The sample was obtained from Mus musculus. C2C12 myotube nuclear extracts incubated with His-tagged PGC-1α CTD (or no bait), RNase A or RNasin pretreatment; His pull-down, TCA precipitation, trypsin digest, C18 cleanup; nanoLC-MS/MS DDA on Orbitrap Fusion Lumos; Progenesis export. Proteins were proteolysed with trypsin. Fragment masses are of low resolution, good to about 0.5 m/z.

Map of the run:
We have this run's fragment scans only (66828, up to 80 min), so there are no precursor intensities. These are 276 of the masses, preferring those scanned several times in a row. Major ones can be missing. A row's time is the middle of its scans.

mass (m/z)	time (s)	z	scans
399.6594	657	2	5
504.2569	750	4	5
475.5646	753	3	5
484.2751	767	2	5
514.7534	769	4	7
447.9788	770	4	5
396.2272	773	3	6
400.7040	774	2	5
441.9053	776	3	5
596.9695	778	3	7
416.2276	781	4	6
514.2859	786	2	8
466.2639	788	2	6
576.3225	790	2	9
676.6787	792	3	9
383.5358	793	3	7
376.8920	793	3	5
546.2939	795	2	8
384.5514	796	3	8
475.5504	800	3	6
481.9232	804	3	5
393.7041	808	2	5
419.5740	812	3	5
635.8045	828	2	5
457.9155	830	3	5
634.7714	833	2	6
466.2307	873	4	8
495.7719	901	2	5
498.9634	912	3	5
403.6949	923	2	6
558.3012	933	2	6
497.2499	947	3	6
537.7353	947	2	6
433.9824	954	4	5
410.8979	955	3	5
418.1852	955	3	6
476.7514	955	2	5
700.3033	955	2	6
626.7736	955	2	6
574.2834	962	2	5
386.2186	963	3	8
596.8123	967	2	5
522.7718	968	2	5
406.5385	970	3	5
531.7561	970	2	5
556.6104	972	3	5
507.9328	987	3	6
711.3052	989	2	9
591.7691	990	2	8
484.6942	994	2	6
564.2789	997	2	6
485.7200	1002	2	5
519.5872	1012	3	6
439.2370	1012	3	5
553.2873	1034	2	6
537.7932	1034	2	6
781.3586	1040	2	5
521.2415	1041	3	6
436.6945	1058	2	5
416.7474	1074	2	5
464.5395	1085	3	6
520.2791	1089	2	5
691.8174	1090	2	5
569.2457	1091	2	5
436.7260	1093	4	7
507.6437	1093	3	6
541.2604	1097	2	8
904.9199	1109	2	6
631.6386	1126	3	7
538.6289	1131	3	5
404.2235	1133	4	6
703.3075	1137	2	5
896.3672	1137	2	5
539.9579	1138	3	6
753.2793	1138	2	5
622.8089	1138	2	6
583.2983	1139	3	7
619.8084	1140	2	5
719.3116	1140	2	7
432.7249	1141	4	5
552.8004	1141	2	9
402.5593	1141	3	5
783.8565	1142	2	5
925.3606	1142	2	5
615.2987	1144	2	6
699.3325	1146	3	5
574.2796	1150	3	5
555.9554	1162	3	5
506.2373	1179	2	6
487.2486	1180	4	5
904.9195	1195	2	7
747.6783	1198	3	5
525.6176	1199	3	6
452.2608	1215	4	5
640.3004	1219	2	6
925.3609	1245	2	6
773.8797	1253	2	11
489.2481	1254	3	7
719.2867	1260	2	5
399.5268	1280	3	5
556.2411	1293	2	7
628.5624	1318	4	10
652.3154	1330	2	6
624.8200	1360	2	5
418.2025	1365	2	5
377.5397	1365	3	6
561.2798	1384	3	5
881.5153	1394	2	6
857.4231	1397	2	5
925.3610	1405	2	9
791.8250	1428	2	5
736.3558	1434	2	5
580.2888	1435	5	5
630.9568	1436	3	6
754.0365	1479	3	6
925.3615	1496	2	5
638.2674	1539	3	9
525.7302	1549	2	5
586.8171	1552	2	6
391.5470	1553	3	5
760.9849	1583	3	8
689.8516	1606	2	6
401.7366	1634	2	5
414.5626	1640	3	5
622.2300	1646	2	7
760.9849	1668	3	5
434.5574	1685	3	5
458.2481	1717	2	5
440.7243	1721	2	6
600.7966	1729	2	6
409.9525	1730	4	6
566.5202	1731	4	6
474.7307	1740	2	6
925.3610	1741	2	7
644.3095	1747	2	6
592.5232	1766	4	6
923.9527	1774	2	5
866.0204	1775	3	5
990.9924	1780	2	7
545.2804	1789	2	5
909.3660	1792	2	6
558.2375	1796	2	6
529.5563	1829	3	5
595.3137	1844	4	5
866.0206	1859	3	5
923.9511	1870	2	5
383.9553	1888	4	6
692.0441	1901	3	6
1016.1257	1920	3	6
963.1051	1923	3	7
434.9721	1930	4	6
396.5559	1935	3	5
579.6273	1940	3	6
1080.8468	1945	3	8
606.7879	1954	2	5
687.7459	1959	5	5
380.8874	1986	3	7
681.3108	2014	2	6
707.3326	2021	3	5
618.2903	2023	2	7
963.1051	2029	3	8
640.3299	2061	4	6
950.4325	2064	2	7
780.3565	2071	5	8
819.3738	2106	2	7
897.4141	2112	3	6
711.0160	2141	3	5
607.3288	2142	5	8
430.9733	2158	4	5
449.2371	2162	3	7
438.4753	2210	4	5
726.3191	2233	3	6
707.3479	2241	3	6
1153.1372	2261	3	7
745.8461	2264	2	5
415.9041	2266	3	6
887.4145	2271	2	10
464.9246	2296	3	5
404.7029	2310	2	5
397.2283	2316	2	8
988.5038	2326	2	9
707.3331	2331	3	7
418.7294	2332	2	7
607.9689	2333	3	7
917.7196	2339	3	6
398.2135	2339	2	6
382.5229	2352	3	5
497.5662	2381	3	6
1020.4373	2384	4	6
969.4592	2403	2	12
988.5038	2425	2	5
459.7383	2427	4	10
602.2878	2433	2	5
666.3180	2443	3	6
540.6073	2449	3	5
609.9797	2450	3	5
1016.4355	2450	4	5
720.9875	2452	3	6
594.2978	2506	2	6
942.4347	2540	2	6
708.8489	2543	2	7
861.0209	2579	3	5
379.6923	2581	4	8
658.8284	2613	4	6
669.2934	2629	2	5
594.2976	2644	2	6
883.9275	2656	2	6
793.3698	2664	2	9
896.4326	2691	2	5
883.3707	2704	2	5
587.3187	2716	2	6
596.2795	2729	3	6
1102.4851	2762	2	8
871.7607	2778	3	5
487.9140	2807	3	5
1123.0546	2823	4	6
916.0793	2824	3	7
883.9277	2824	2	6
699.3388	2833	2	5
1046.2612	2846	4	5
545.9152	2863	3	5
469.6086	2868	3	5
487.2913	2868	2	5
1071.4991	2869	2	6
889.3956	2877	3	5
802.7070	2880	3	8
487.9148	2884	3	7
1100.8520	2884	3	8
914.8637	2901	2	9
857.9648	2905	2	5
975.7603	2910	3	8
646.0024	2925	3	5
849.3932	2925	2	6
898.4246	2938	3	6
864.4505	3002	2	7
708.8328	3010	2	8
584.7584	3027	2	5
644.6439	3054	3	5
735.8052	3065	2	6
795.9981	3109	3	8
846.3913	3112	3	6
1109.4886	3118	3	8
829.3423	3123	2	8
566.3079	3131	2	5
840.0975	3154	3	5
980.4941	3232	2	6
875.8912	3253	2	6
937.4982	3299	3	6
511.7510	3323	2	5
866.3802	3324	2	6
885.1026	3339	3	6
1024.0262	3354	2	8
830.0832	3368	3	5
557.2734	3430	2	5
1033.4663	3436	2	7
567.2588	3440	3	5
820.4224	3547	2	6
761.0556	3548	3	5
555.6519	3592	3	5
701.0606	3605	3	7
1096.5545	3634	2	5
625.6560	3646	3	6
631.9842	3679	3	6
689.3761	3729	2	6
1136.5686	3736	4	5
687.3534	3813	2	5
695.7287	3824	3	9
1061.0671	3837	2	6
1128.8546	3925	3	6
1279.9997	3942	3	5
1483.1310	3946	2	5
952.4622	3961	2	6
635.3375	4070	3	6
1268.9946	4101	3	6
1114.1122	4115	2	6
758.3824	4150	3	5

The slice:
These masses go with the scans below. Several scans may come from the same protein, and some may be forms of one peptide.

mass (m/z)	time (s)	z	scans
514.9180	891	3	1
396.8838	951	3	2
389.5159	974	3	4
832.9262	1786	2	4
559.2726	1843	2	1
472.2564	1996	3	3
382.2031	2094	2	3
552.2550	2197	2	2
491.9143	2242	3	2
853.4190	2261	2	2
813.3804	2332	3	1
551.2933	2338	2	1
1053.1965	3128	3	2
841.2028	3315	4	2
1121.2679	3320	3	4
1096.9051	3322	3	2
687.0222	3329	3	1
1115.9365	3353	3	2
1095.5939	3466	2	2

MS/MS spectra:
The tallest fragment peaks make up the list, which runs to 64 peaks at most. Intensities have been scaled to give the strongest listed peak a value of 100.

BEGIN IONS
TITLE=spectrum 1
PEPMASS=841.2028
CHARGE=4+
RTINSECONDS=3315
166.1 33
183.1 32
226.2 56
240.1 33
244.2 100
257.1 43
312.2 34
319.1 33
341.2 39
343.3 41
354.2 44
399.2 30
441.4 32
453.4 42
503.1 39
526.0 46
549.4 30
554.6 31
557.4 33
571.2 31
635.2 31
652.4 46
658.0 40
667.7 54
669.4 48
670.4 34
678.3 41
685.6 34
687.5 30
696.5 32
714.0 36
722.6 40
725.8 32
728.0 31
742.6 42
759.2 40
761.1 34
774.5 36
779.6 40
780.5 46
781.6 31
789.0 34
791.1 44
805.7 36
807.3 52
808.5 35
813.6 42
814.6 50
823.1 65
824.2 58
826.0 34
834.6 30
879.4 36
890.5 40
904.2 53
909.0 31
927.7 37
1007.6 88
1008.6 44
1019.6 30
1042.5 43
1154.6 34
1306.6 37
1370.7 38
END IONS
Identified fragments:
ion	m/z
y2-H2O	226.2
y2	244.2
y3	343.3
b4	503.1
y5	557.4
y14^2	791.1
y7	814.6
y8	927.7
y10	1154.6
ID: VM[+15.9949]QQQQQATQQQLPQKVQAQVIQETIVPK
Probability correct: 90%
Competing matches: none

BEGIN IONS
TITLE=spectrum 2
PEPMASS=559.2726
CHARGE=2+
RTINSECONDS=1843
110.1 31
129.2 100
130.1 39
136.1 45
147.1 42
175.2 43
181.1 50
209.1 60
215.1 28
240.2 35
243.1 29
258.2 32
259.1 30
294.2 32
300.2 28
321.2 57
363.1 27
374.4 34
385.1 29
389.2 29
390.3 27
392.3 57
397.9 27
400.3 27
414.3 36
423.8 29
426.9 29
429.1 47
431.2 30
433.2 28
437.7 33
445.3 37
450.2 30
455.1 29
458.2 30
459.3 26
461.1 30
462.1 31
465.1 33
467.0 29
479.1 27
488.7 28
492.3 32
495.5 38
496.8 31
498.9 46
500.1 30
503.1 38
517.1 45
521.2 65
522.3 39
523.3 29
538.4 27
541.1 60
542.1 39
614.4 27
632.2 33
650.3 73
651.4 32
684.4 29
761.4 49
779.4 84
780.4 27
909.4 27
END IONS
Identified fragments:
ion	m/z
y1	147.1
b2-NH3	209.1
y3	321.2
y4	392.3
b4-H2O	450.2
y9^2	495.5
y5	521.2
y6	650.3
y6 M+1	651.4
y7	779.4
ID: QPIEEEASSK
Probability correct: 99%
Competing matches: none

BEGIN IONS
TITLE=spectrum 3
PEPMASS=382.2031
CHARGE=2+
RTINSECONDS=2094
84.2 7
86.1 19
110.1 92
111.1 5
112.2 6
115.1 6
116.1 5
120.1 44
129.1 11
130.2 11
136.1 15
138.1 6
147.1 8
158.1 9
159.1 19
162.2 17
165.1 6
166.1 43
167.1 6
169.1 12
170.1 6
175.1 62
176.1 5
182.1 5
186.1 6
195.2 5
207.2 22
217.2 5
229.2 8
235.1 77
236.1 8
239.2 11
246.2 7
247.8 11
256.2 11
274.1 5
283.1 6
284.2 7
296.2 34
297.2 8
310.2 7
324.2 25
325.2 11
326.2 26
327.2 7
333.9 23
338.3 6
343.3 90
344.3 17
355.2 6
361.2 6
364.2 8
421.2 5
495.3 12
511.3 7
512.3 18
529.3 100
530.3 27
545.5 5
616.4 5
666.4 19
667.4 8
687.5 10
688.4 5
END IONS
Identified fragments:
ion	m/z
imm. F	120.1
y1-H2O	129.1
y1-NH3	130.2
y1	147.1
a2	207.2
b2-H2O	217.2
b2	235.1
y5-H2O	511.3
y5-NH3	512.3
y5	529.3
y5 M+1	530.3
ID: SFPSPTK
Probability correct: 50%
Competing matches: none

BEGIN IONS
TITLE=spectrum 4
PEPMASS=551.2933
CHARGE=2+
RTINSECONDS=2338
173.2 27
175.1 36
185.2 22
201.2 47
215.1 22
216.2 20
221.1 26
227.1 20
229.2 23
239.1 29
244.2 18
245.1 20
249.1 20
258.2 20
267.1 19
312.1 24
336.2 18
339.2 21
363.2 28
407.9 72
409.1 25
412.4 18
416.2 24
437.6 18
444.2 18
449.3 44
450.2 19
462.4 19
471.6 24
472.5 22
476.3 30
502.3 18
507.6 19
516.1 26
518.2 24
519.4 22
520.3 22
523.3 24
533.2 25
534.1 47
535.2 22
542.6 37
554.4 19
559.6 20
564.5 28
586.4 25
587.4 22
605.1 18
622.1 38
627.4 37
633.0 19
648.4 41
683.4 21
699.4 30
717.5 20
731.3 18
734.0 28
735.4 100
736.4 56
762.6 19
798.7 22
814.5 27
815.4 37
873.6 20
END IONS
Identified fragments: no assignments
ID: not identified

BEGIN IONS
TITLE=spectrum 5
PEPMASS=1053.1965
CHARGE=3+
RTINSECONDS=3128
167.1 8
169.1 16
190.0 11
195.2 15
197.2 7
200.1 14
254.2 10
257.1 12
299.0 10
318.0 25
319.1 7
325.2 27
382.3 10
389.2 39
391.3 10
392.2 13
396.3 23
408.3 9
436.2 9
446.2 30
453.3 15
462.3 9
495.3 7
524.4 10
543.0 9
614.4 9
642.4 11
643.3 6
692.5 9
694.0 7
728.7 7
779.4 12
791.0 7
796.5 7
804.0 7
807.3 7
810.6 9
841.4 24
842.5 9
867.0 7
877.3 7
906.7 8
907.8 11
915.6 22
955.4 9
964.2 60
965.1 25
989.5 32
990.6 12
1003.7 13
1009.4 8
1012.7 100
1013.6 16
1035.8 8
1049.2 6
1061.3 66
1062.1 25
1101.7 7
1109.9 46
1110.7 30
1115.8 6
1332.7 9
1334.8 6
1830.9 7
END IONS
Compared with scan 2, this peptide measures about 2040.04 Da heavier. The peaks in common include that scan's y4, y7 and y9^2.
Identified fragments:
ion	m/z
b1	190.0
b3^2	195.2
b2	318.0
b3	389.2
y4	392.2
b4	446.2
y9^2	495.3
a6	614.4
b6	642.4
y7	779.4
b8	841.4
b8 M+1	842.5
y16^2	867.0
y17-H2O^2	906.7
y17^2	915.6
y18^2	964.2
y9	989.5
y9 M+1	990.6
y19-H2O^2	1003.7
y19^2	1012.7
y20^2	1061.3
y21^2	1109.9
y12	1332.7
ID: [+42.0106]-M[+15.9949]QAGPVQAVPPPPPVATESKQPIEEEASSK
Probability correct: 99%
Competing matches: none

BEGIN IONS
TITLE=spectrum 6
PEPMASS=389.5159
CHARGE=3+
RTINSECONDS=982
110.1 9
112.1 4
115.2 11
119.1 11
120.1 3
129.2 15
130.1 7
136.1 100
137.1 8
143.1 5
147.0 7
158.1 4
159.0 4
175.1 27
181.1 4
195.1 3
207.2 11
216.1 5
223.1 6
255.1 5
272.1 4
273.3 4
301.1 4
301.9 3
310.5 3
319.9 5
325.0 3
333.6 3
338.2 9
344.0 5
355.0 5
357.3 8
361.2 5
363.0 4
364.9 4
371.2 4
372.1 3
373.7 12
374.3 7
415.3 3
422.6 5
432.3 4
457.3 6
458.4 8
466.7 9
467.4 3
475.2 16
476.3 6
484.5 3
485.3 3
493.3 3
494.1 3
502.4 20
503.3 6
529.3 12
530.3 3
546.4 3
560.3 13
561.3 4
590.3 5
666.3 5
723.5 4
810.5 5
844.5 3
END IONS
Identified fragments:
ion	m/z
y1-H2O	129.2
y1	147.0
y5^2	319.9
b4	361.2
b6	529.3
b6 M+1	530.3
ID: ESGSPAQEFSK
Probability correct: 90%
Competing matches: none

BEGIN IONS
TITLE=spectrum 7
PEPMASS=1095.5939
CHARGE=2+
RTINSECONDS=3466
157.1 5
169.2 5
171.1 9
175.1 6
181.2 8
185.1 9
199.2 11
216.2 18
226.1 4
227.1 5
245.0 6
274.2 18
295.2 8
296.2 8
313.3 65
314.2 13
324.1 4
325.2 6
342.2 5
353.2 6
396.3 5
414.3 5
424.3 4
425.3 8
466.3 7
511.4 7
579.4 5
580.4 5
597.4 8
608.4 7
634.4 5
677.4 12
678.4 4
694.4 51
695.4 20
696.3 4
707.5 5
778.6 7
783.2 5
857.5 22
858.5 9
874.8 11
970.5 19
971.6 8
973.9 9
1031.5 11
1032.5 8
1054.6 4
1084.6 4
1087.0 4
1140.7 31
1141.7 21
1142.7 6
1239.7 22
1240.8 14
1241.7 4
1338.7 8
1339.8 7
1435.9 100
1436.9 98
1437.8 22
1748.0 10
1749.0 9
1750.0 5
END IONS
Identified fragments:
ion	m/z
y1-H2O	157.1
y1	175.1
b2-H2O	227.1
b2	245.0
y2	274.2
b3-H2O	324.1
b3-NH3	325.2
b3	342.2
b4-H2O	425.3
y5-H2O	579.4
y5-NH3	580.4
y5	597.4
y6-NH3	677.4
y6-NH3 M+1	678.4
y6	694.4
y6 M+1	695.4
y7	857.5
y7 M+1	858.5
y16^2	874.8
y8	970.5
y8 M+1	971.6
y18^2	973.9
y19^2	1031.5
y10	1140.7
y10 M+1	1141.7
y11	1239.7
y11 M+1	1240.8
y12	1338.7
y12 M+1	1339.8
y13	1435.9
y13 M+1	1436.9
y16	1748.0
y16 M+1	1749.0
ID: EDPTPSKPVVGIIYPPPEVR
Probability correct: 99%
Competing matches: none

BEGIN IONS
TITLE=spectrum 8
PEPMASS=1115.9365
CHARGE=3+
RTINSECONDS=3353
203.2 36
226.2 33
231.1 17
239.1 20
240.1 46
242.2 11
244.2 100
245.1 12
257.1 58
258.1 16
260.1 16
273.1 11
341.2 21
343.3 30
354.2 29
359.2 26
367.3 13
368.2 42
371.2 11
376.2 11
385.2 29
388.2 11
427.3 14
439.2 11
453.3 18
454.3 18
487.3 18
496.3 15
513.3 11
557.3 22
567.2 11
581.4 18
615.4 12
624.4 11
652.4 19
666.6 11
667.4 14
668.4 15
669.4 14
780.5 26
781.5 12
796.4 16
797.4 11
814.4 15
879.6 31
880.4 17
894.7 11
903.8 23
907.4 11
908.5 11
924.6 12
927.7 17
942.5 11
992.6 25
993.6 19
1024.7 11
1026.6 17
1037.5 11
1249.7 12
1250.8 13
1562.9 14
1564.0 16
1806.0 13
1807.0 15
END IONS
Against scan 1, this peptide measures about 15.99 Da lighter. Recurring here: that scan's y2, y3, y5, y7 and y8. Shifted by that mass: scan 1's b4 to 487.3.
Identified fragments:
ion	m/z
a2	203.2
y2-H2O	226.2
b2	231.1
y2	244.2
b3-H2O	341.2
y3	343.3
b3	359.2
y4-NH3	439.2
b4	487.3
y5	557.3
b5	615.4
y6-H2O	668.4
y7	814.4
y16-H2O^2	894.7
y16^2	903.8
y8	927.7
b8	942.5
y9	1026.6
y14-H2O	1562.9
y14-NH3	1564.0
y16	1806.0
y16 M+1	1807.0
ID: VMQQQQQATQQQLPQKVQAQVIQETIVPK
Probability correct: 90%
Competing matches: none

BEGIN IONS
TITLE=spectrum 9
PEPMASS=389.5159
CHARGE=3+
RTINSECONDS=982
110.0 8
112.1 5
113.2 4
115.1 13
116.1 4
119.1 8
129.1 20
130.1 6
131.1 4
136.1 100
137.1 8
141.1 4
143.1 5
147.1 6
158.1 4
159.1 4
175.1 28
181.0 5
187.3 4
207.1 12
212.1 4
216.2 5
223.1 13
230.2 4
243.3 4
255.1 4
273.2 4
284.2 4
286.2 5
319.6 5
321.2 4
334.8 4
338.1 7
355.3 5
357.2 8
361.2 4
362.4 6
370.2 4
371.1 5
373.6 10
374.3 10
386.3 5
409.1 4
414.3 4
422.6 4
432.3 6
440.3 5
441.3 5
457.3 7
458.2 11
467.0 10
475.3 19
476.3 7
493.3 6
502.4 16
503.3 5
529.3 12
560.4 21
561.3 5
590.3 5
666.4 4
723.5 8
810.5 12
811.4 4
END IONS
The same precursor as scan 6 and at about the same time. Shared peaks include scan 6's b4, b6 and y1.
Identified fragments:
ion	m/z
y1-H2O	129.1
y1	147.1
y2-H2O	216.2
y6^2	355.3
b4	361.2
b5	458.2
y9-H2O^2 or b9^2	467.0
b6	529.3
ID: ESGSPAQEFSK
Probability correct: 90%
Competing matches: none

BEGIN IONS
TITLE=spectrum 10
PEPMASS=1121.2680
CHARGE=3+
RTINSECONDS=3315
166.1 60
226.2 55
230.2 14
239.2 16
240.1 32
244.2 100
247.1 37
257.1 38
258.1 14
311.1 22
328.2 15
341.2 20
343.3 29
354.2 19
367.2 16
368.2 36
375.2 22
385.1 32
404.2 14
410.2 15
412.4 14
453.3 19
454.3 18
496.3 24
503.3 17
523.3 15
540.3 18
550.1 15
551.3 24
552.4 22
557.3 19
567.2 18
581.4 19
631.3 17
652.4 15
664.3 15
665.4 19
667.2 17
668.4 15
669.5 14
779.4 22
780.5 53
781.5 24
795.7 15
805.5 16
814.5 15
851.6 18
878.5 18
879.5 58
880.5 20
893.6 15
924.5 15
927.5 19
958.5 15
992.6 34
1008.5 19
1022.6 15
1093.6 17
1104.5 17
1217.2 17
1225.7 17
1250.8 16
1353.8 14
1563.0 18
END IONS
The same neutral mass as scan 1, at another charge and at about the same time. Recurring here: scan 1's b4, y2, y3, y5, y7 and y8.
Identified fragments:
ion	m/z
y2-H2O	226.2
y2	244.2
b2	247.1
y3	343.3
b3	375.2
b4	503.3
y5-NH3	540.3
y5	557.3
b5	631.3
y7	814.5
y8	927.5
b8	958.5
b19^2	1104.5
y11	1225.7
y12	1353.8
ID: VM[+15.9949]QQQQQATQQQLPQKVQAQVIQETIVPK
Probability correct: 90%
Competing matches: none

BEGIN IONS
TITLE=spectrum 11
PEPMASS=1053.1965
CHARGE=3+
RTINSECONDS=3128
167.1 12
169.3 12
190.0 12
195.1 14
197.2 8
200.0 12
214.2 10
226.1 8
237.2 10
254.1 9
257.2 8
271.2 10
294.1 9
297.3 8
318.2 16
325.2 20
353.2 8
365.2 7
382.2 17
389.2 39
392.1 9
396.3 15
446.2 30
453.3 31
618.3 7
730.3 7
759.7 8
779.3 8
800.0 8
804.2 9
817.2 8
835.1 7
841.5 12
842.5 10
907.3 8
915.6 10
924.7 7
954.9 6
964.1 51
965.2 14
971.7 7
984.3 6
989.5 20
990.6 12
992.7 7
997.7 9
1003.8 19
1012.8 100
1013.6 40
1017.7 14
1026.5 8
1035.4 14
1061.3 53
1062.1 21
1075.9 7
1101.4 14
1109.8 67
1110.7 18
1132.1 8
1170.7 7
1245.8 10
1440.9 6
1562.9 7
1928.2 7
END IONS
Same precursor as scan 5 and at about the same time. Shared peaks include that scan's y4, y7, y9, y17^2, y18^2, y19^2, y20^2 and y21^2.
Identified fragments:
ion	m/z
b1	190.0
b3^2	195.1
b2	318.2
b3	389.2
y4	392.1
b4	446.2
y7	779.3
y15^2	817.2
b8	841.5
y17^2	915.6
y18^2	964.1
y9	989.5
y9 M+1	990.6
y19^2	1012.8
y20^2	1061.3
y21^2	1109.8
y11 or b24-H2O^2	1245.8
y14	1562.9
ID: [+42.0106]-M[+15.9949]QAGPVQAVPPPPPVATESKQPIEEEASSK
Probability correct: 99%
Competing matches: none

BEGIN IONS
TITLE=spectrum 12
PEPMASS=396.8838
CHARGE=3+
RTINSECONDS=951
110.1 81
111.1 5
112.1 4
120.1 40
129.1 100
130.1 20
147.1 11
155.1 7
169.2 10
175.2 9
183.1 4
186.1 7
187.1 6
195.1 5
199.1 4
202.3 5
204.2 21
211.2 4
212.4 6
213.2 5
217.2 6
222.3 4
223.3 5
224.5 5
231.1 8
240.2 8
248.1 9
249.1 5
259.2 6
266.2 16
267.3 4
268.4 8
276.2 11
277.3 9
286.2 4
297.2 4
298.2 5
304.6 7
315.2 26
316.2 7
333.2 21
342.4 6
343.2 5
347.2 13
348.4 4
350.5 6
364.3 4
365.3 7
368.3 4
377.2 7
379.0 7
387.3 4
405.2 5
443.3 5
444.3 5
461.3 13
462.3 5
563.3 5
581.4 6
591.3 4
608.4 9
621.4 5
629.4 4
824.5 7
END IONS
Identified fragments:
ion	m/z
imm. H	110.1
imm. F	120.1
y1-H2O	129.1
y1	147.1
y2-H2O	186.1
y2	204.2
b2-H2O	248.1
b2	266.2
y3-H2O	315.2
y3	333.2
b3-H2O	347.2
b3	365.3
y4-H2O	443.3
y4	461.3
b5-H2O	563.3
b5	581.4
y5	608.4
y7	824.5
ID: HKVSEFKEGK
Probability correct: 99%
Competing matches: none

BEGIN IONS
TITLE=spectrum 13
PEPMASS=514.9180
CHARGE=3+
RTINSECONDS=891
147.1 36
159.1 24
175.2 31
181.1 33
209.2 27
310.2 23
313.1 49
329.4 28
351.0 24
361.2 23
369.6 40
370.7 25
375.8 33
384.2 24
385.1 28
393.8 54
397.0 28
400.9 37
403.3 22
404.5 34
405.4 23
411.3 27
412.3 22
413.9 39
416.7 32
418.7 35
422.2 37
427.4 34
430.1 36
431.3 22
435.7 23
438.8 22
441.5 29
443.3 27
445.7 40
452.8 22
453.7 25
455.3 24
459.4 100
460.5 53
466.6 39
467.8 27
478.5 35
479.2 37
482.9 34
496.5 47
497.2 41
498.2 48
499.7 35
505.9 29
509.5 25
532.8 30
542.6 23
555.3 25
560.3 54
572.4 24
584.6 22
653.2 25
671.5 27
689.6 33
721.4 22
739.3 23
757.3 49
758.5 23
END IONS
Identified fragments:
ion	m/z
y1	147.1
a2	175.2
b7^2	351.0
y7^2	393.8
b4	411.3
y8^2	422.2
y4	459.4
b5	498.2
b11^2	542.6
y5	560.3
y14^2	721.4
b8-H2O	739.3
b8	757.3
b8 M+1	758.5
ID: TTHASSDGPETPSKK
Probability correct: 99%
Competing matches: none

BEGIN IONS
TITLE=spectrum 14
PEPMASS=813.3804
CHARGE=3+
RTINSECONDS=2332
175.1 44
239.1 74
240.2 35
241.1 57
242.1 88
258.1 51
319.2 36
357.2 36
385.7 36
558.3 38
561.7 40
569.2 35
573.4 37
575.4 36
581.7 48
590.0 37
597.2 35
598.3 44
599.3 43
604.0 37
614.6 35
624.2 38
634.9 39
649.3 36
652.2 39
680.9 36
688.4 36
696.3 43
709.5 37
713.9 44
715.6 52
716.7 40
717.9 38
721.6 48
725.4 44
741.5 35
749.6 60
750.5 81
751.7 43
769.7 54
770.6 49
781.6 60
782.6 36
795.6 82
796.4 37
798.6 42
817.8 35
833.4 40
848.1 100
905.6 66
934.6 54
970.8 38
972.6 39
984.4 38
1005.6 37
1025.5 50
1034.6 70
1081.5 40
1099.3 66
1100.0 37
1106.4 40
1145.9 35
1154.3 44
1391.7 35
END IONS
Identified fragments:
ion	m/z
b2	242.1
y3	319.2
y5	575.4
y10^2	581.7
b11^2	696.3
y13^2	798.6
y7	833.4
y14^2	848.1
y15^2	905.6
y8	934.6
y17^2	1034.6
y18^2	1099.3
b11	1391.7
ID: [+42.0106]-AQEEEDVRDYNLTEEQKATK
Probability correct: 99%
Competing matches: none

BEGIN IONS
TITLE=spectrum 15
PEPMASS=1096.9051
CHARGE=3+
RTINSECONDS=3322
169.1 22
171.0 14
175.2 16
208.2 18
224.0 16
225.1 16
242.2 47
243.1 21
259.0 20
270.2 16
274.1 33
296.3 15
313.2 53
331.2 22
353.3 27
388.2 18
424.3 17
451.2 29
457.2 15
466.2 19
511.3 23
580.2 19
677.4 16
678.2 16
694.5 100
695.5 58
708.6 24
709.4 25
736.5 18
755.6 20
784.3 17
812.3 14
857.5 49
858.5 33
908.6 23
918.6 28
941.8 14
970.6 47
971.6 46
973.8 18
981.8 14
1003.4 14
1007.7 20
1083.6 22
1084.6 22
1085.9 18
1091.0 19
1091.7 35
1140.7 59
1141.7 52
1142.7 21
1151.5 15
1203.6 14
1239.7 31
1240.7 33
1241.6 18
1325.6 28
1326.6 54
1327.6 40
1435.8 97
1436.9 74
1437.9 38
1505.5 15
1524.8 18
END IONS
Against scan 7, the neutral mass is about 1098.52 Da heavier. Shared peaks include that scan's y2, y6, y7, y8, y10, y11, y13 and y18^2.
Identified fragments:
ion	m/z
y1	175.2
b2-H2O	208.2
y2	274.1
b4-NH3	451.2
b5-NH3 or y5-NH3	580.2
y6-NH3	677.4
y6	694.5
y6 M+1	695.5
y7	857.5
y7 M+1	858.5
b17-H2O^2	918.6
y8	970.6
y18^2	973.8
y9	1083.6
prec-H2O^3	1091.0
y10	1140.7
y10 M+1	1141.7
y22^2	1203.6
y11	1239.7
b12-H2O	1325.6
b12-NH3	1326.6
b12-NH3 M+1	1327.6
y13	1435.8
y13 M+1	1436.9
ID: QPIEEEASSKEDPTPSKPVVGIIYPPPEVR
Probability correct: 90%
Competing matches: none

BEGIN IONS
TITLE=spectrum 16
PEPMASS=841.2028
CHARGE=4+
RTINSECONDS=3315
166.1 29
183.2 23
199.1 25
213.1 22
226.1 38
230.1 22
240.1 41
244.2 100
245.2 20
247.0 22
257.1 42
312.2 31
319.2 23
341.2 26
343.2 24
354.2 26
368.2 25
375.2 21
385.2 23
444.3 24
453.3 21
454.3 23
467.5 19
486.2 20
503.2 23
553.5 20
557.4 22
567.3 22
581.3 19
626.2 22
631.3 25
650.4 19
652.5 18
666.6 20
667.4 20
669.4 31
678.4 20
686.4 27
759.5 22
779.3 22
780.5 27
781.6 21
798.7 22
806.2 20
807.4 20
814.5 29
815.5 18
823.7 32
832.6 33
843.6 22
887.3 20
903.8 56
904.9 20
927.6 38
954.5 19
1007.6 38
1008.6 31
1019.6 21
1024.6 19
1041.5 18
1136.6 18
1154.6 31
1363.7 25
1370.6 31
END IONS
Same precursor as scan 1 and at about the same time. Shared peaks include scan 1's b4, y2, y3, y5, y7, y8 and y10.
Identified fragments:
ion	m/z
y2-H2O	226.1
y2	244.2
b2	247.0
y3	343.2
b3	375.2
b7^2	444.3
b4-NH3	486.2
b4	503.2
y5	557.4
b5	631.3
y6-NH3	669.4
y6	686.4
y7	814.5
y7 M+1	815.5
b7	887.3
y16^2	903.8
y8	927.6
y18^2	1024.6
b9-H2O	1041.5
y10-H2O	1136.6
y10	1154.6
ID: VM[+15.9949]QQQQQATQQQLPQKVQAQVIQETIVPK
Probability correct: 99%
Competing matches: none

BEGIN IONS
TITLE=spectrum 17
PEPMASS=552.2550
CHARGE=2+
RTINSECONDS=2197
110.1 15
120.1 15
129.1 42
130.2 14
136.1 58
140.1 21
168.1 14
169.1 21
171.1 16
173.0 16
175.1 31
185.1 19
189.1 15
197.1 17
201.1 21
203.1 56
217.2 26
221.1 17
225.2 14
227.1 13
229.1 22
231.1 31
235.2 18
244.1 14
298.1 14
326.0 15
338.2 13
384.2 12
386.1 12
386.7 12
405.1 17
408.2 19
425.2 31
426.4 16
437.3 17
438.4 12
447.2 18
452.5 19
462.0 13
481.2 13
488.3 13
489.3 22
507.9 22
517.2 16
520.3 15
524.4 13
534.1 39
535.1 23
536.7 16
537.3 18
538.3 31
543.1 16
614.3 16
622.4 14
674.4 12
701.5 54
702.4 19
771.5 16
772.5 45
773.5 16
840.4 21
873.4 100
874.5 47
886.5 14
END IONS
Identified fragments:
ion	m/z
imm. Y	136.1
y1	175.1
a2	203.1
b2	231.1
y2	338.2
y3-NH3	408.2
y3	425.2
y7^2	437.3
y4-H2O	520.3
y4	538.3
y5	701.5
y5 M+1	702.4
y7	873.4
y7 M+1	874.5
ID: TEGDYLSYR
Probability correct: 99%
Competing matches: none

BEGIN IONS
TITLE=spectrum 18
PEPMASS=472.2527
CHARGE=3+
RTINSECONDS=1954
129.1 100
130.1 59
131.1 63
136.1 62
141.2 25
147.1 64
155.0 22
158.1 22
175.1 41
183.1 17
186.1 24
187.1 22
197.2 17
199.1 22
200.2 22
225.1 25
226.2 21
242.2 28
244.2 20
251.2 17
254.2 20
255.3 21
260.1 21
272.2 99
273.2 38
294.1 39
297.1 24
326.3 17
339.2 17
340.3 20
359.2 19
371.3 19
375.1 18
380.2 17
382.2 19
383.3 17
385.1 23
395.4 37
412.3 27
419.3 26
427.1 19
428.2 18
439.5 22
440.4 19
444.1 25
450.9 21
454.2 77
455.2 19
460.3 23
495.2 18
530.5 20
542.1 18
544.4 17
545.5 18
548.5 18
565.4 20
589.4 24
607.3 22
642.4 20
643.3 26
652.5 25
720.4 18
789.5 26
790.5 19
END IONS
Identified fragments:
ion	m/z
y1-H2O	129.1
y1	147.1
b2-NH3	225.1
b2	242.2
y2	294.1
b3-NH3	339.2
b7^2	382.2
y7^2	395.4
b9^2	454.2
y10^2	530.5
y5	565.4
y6	652.5
y7	789.5
ID: LQNAAQHSGTLFK
Probability correct: 99%
Competing matches: none

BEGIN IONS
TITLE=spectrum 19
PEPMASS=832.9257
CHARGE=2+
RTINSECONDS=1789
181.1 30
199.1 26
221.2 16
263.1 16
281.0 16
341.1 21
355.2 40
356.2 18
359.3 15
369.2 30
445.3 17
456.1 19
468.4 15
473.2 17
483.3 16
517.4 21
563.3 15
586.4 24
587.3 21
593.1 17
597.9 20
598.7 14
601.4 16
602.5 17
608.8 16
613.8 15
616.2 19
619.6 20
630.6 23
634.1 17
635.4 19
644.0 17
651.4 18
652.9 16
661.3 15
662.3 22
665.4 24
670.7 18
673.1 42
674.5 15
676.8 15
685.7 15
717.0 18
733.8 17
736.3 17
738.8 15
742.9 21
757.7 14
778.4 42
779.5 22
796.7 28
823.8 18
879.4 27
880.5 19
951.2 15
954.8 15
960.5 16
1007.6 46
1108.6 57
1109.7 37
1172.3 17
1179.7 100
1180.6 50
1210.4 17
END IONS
Identified fragments:
ion	m/z
a4	359.3
b4-H2O	369.2
y5	563.3
y8	778.4
y8 M+1	779.5
y9	879.4
y9 M+1	880.5
y10	1007.6
y11	1108.6
y11 M+1	1109.7
y12	1179.7
y12 M+1	1180.6
ID: TSPTVATQTGASVTSTR
Probability correct: 90%
Competing matches: none

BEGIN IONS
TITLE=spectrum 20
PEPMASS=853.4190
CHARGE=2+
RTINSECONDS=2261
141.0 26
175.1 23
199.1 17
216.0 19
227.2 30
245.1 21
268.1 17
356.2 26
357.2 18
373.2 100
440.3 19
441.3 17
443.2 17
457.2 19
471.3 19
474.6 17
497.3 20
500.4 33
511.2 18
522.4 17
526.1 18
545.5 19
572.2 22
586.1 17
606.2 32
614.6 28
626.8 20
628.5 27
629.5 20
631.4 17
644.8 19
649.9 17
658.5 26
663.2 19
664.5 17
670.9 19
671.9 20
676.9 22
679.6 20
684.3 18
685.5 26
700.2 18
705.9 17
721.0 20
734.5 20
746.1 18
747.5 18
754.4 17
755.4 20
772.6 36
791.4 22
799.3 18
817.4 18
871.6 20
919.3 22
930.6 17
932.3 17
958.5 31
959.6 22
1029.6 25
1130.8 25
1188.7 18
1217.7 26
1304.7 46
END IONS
Identified fragments:
ion	m/z
y1	175.1
b2-NH3	199.1
b2	216.0
y3-NH3	356.2
y3	373.2
b5-H2O or y4-NH3	471.3
y5	545.5
y6	658.5
y15^2	746.1
y7-H2O	754.4
y7-NH3	755.4
y7	772.6
b9-H2O	817.4
y8	871.6
y9	958.5
y9 M+1	959.6
y10	1029.6
y11	1130.8
y12	1217.7
y13	1304.7
ID: QSSVSSTASVNLGDPTR
Probability correct: 99%
Competing matches: none

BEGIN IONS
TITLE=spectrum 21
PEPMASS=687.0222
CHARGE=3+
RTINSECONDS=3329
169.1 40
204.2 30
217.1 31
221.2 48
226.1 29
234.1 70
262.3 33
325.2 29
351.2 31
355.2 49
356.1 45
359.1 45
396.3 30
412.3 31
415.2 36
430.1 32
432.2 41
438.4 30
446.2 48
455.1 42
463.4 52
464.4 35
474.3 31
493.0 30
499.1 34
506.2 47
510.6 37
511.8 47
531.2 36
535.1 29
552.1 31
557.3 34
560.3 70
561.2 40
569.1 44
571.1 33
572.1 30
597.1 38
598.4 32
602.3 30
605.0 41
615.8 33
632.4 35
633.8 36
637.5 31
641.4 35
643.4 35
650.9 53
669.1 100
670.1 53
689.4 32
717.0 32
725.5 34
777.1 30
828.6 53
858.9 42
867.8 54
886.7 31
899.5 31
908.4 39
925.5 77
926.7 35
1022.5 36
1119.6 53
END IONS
Compared with scan 5, this peptide measures about 1098.52 Da lighter. Recurring here: that scan's b4. Shifted by that mass, divided by the ion's charge: that scan's y12 to 234.1 (y2 here), y20^2 to 511.8 (y10^2 here), y21^2 to 560.3 (y11^2 here).
Identified fragments:
ion	m/z
y2	234.1
b4	446.2
y10^2	511.8
y5	535.1
y11^2	560.3
y8	828.6
y9	925.5
y9 M+1	926.7
y10	1022.5
y11	1119.6
ID: [+42.0106]-M[+15.9949]QAGPVQAVPPPPPVATESK
Probability correct: 90%
Competing matches: none

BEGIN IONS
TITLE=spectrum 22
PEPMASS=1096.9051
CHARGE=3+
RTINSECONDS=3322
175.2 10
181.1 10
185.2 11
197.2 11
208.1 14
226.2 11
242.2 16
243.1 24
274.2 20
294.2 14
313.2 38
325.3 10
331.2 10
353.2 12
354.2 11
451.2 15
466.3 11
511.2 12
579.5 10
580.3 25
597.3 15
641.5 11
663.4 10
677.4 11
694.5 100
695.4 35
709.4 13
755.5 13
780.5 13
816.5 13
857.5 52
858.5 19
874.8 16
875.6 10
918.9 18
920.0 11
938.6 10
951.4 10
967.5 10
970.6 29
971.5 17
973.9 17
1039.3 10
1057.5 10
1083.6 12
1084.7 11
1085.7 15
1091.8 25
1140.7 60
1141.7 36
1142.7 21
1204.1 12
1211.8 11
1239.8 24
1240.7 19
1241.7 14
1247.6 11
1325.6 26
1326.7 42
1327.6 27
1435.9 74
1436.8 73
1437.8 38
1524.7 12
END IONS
The same precursor as scan 15 and at about the same time. The peaks in common include scan 15's y6, y7, y8, y9, y10, y11, y13 and y18^2.
Identified fragments:
ion	m/z
y1	175.2
b2-H2O	208.1
b2	226.2
y2	274.2
b4-NH3	451.2
b5-NH3 or y5-NH3	580.3
y5 or b5	597.3
y6	694.5
y6 M+1	695.4
b6-NH3	709.4
b7-NH3	780.5
y7	857.5
y7 M+1	858.5
y16^2	874.8
y8	970.6
y18^2	973.9
y9	1083.6
y10	1140.7
y10 M+1	1141.7
y11	1239.8
y11 M+1	1240.7
b12-H2O	1325.6
b12-NH3	1326.7
b12-NH3 M+1	1327.6
y13	1435.9
y13 M+1	1436.8
b14-NH3	1524.7
ID: QPIEEEASSKEDPTPSKPVVGIIYPPPEVR
Probability correct: 90%
Competing matches: none

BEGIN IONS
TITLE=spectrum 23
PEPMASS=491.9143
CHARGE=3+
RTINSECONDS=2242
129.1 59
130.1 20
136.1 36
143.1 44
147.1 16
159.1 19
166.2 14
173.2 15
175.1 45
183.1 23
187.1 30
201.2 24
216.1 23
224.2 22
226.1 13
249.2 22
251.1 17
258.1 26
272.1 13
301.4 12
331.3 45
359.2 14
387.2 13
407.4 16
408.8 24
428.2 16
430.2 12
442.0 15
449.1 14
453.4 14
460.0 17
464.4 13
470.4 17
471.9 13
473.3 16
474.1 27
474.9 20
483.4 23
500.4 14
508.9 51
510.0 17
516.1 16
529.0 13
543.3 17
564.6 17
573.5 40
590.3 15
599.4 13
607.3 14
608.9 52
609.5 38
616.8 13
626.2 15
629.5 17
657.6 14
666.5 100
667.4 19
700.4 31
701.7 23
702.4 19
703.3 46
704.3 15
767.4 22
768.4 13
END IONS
Identified fragments: no assignments
ID: no peptide assigned

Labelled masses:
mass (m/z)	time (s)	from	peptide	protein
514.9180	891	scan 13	TTHASSDGPETPSKK	Prrc2b
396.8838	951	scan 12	HKVSEFKEGK	Sf3a1
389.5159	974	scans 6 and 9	ESGSPAQEFSK	Prrc2b
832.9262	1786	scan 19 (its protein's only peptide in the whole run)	TSPTVATQTGASVTSTR	Fam117b (rests on one peptide)
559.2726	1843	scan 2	QPIEEEASSK	Sf3a1
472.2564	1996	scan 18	LQNAAQHSGTLFK	Raph1
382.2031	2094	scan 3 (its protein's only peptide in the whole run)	SFPSPTK (only a guess)	Cdc42bpg, if the peptide is right (rests on one peptide)
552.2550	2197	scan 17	TEGDYLSYR	Erbin
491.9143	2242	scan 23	no label	-
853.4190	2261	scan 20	QSSVSSTASVNLGDPTR	Erbin
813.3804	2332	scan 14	[+42.0106]-AQEEEDVRDYNLTEEQKATK	Zbtb8os
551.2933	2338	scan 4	no label	-
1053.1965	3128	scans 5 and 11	[+42.0106]-M[+15.9949]QAGPVQAVPPPPPVATESKQPIEEEASSK	Sf3a1
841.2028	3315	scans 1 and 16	VM[+15.9949]QQQQQATQQQLPQKVQAQVIQETIVPK	Sf3a1
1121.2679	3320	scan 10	VM[+15.9949]QQQQQATQQQLPQKVQAQVIQETIVPK	Sf3a1
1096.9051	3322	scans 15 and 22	QPIEEEASSKEDPTPSKPVVGIIYPPPEVR	Sf3a1
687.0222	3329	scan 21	[+42.0106]-M[+15.9949]QAGPVQAVPPPPPVATESK	Sf3a1
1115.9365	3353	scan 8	VMQQQQQATQQQLPQKVQAQVIQETIVPK	Sf3a1
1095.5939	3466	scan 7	EDPTPSKPVVGIIYPPPEVR	Sf3a1

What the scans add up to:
- Scans 1, 2, 5, 7, 8, 10, 11, 12, 15, 16, 21 and 22: 7 peptides of Splicing factor 3A subunit 1 (Sf3a1, Q8K4Z5). These scans cover residues 1-50, 96-105 and 116-144 of its 791 residues.
- Scans 6, 9 and 13: 2 peptides of Protein PRRC2B (Prrc2b, Q7TPM1). These scans cover residues 618-628 and 813-827 of its 1486 residues.
- Scans 17 and 20: 2 peptides of Erbin (Erbin, Q80TH2). These scans cover residues 1075-1091 and 1093-1101 of its 1402 residues.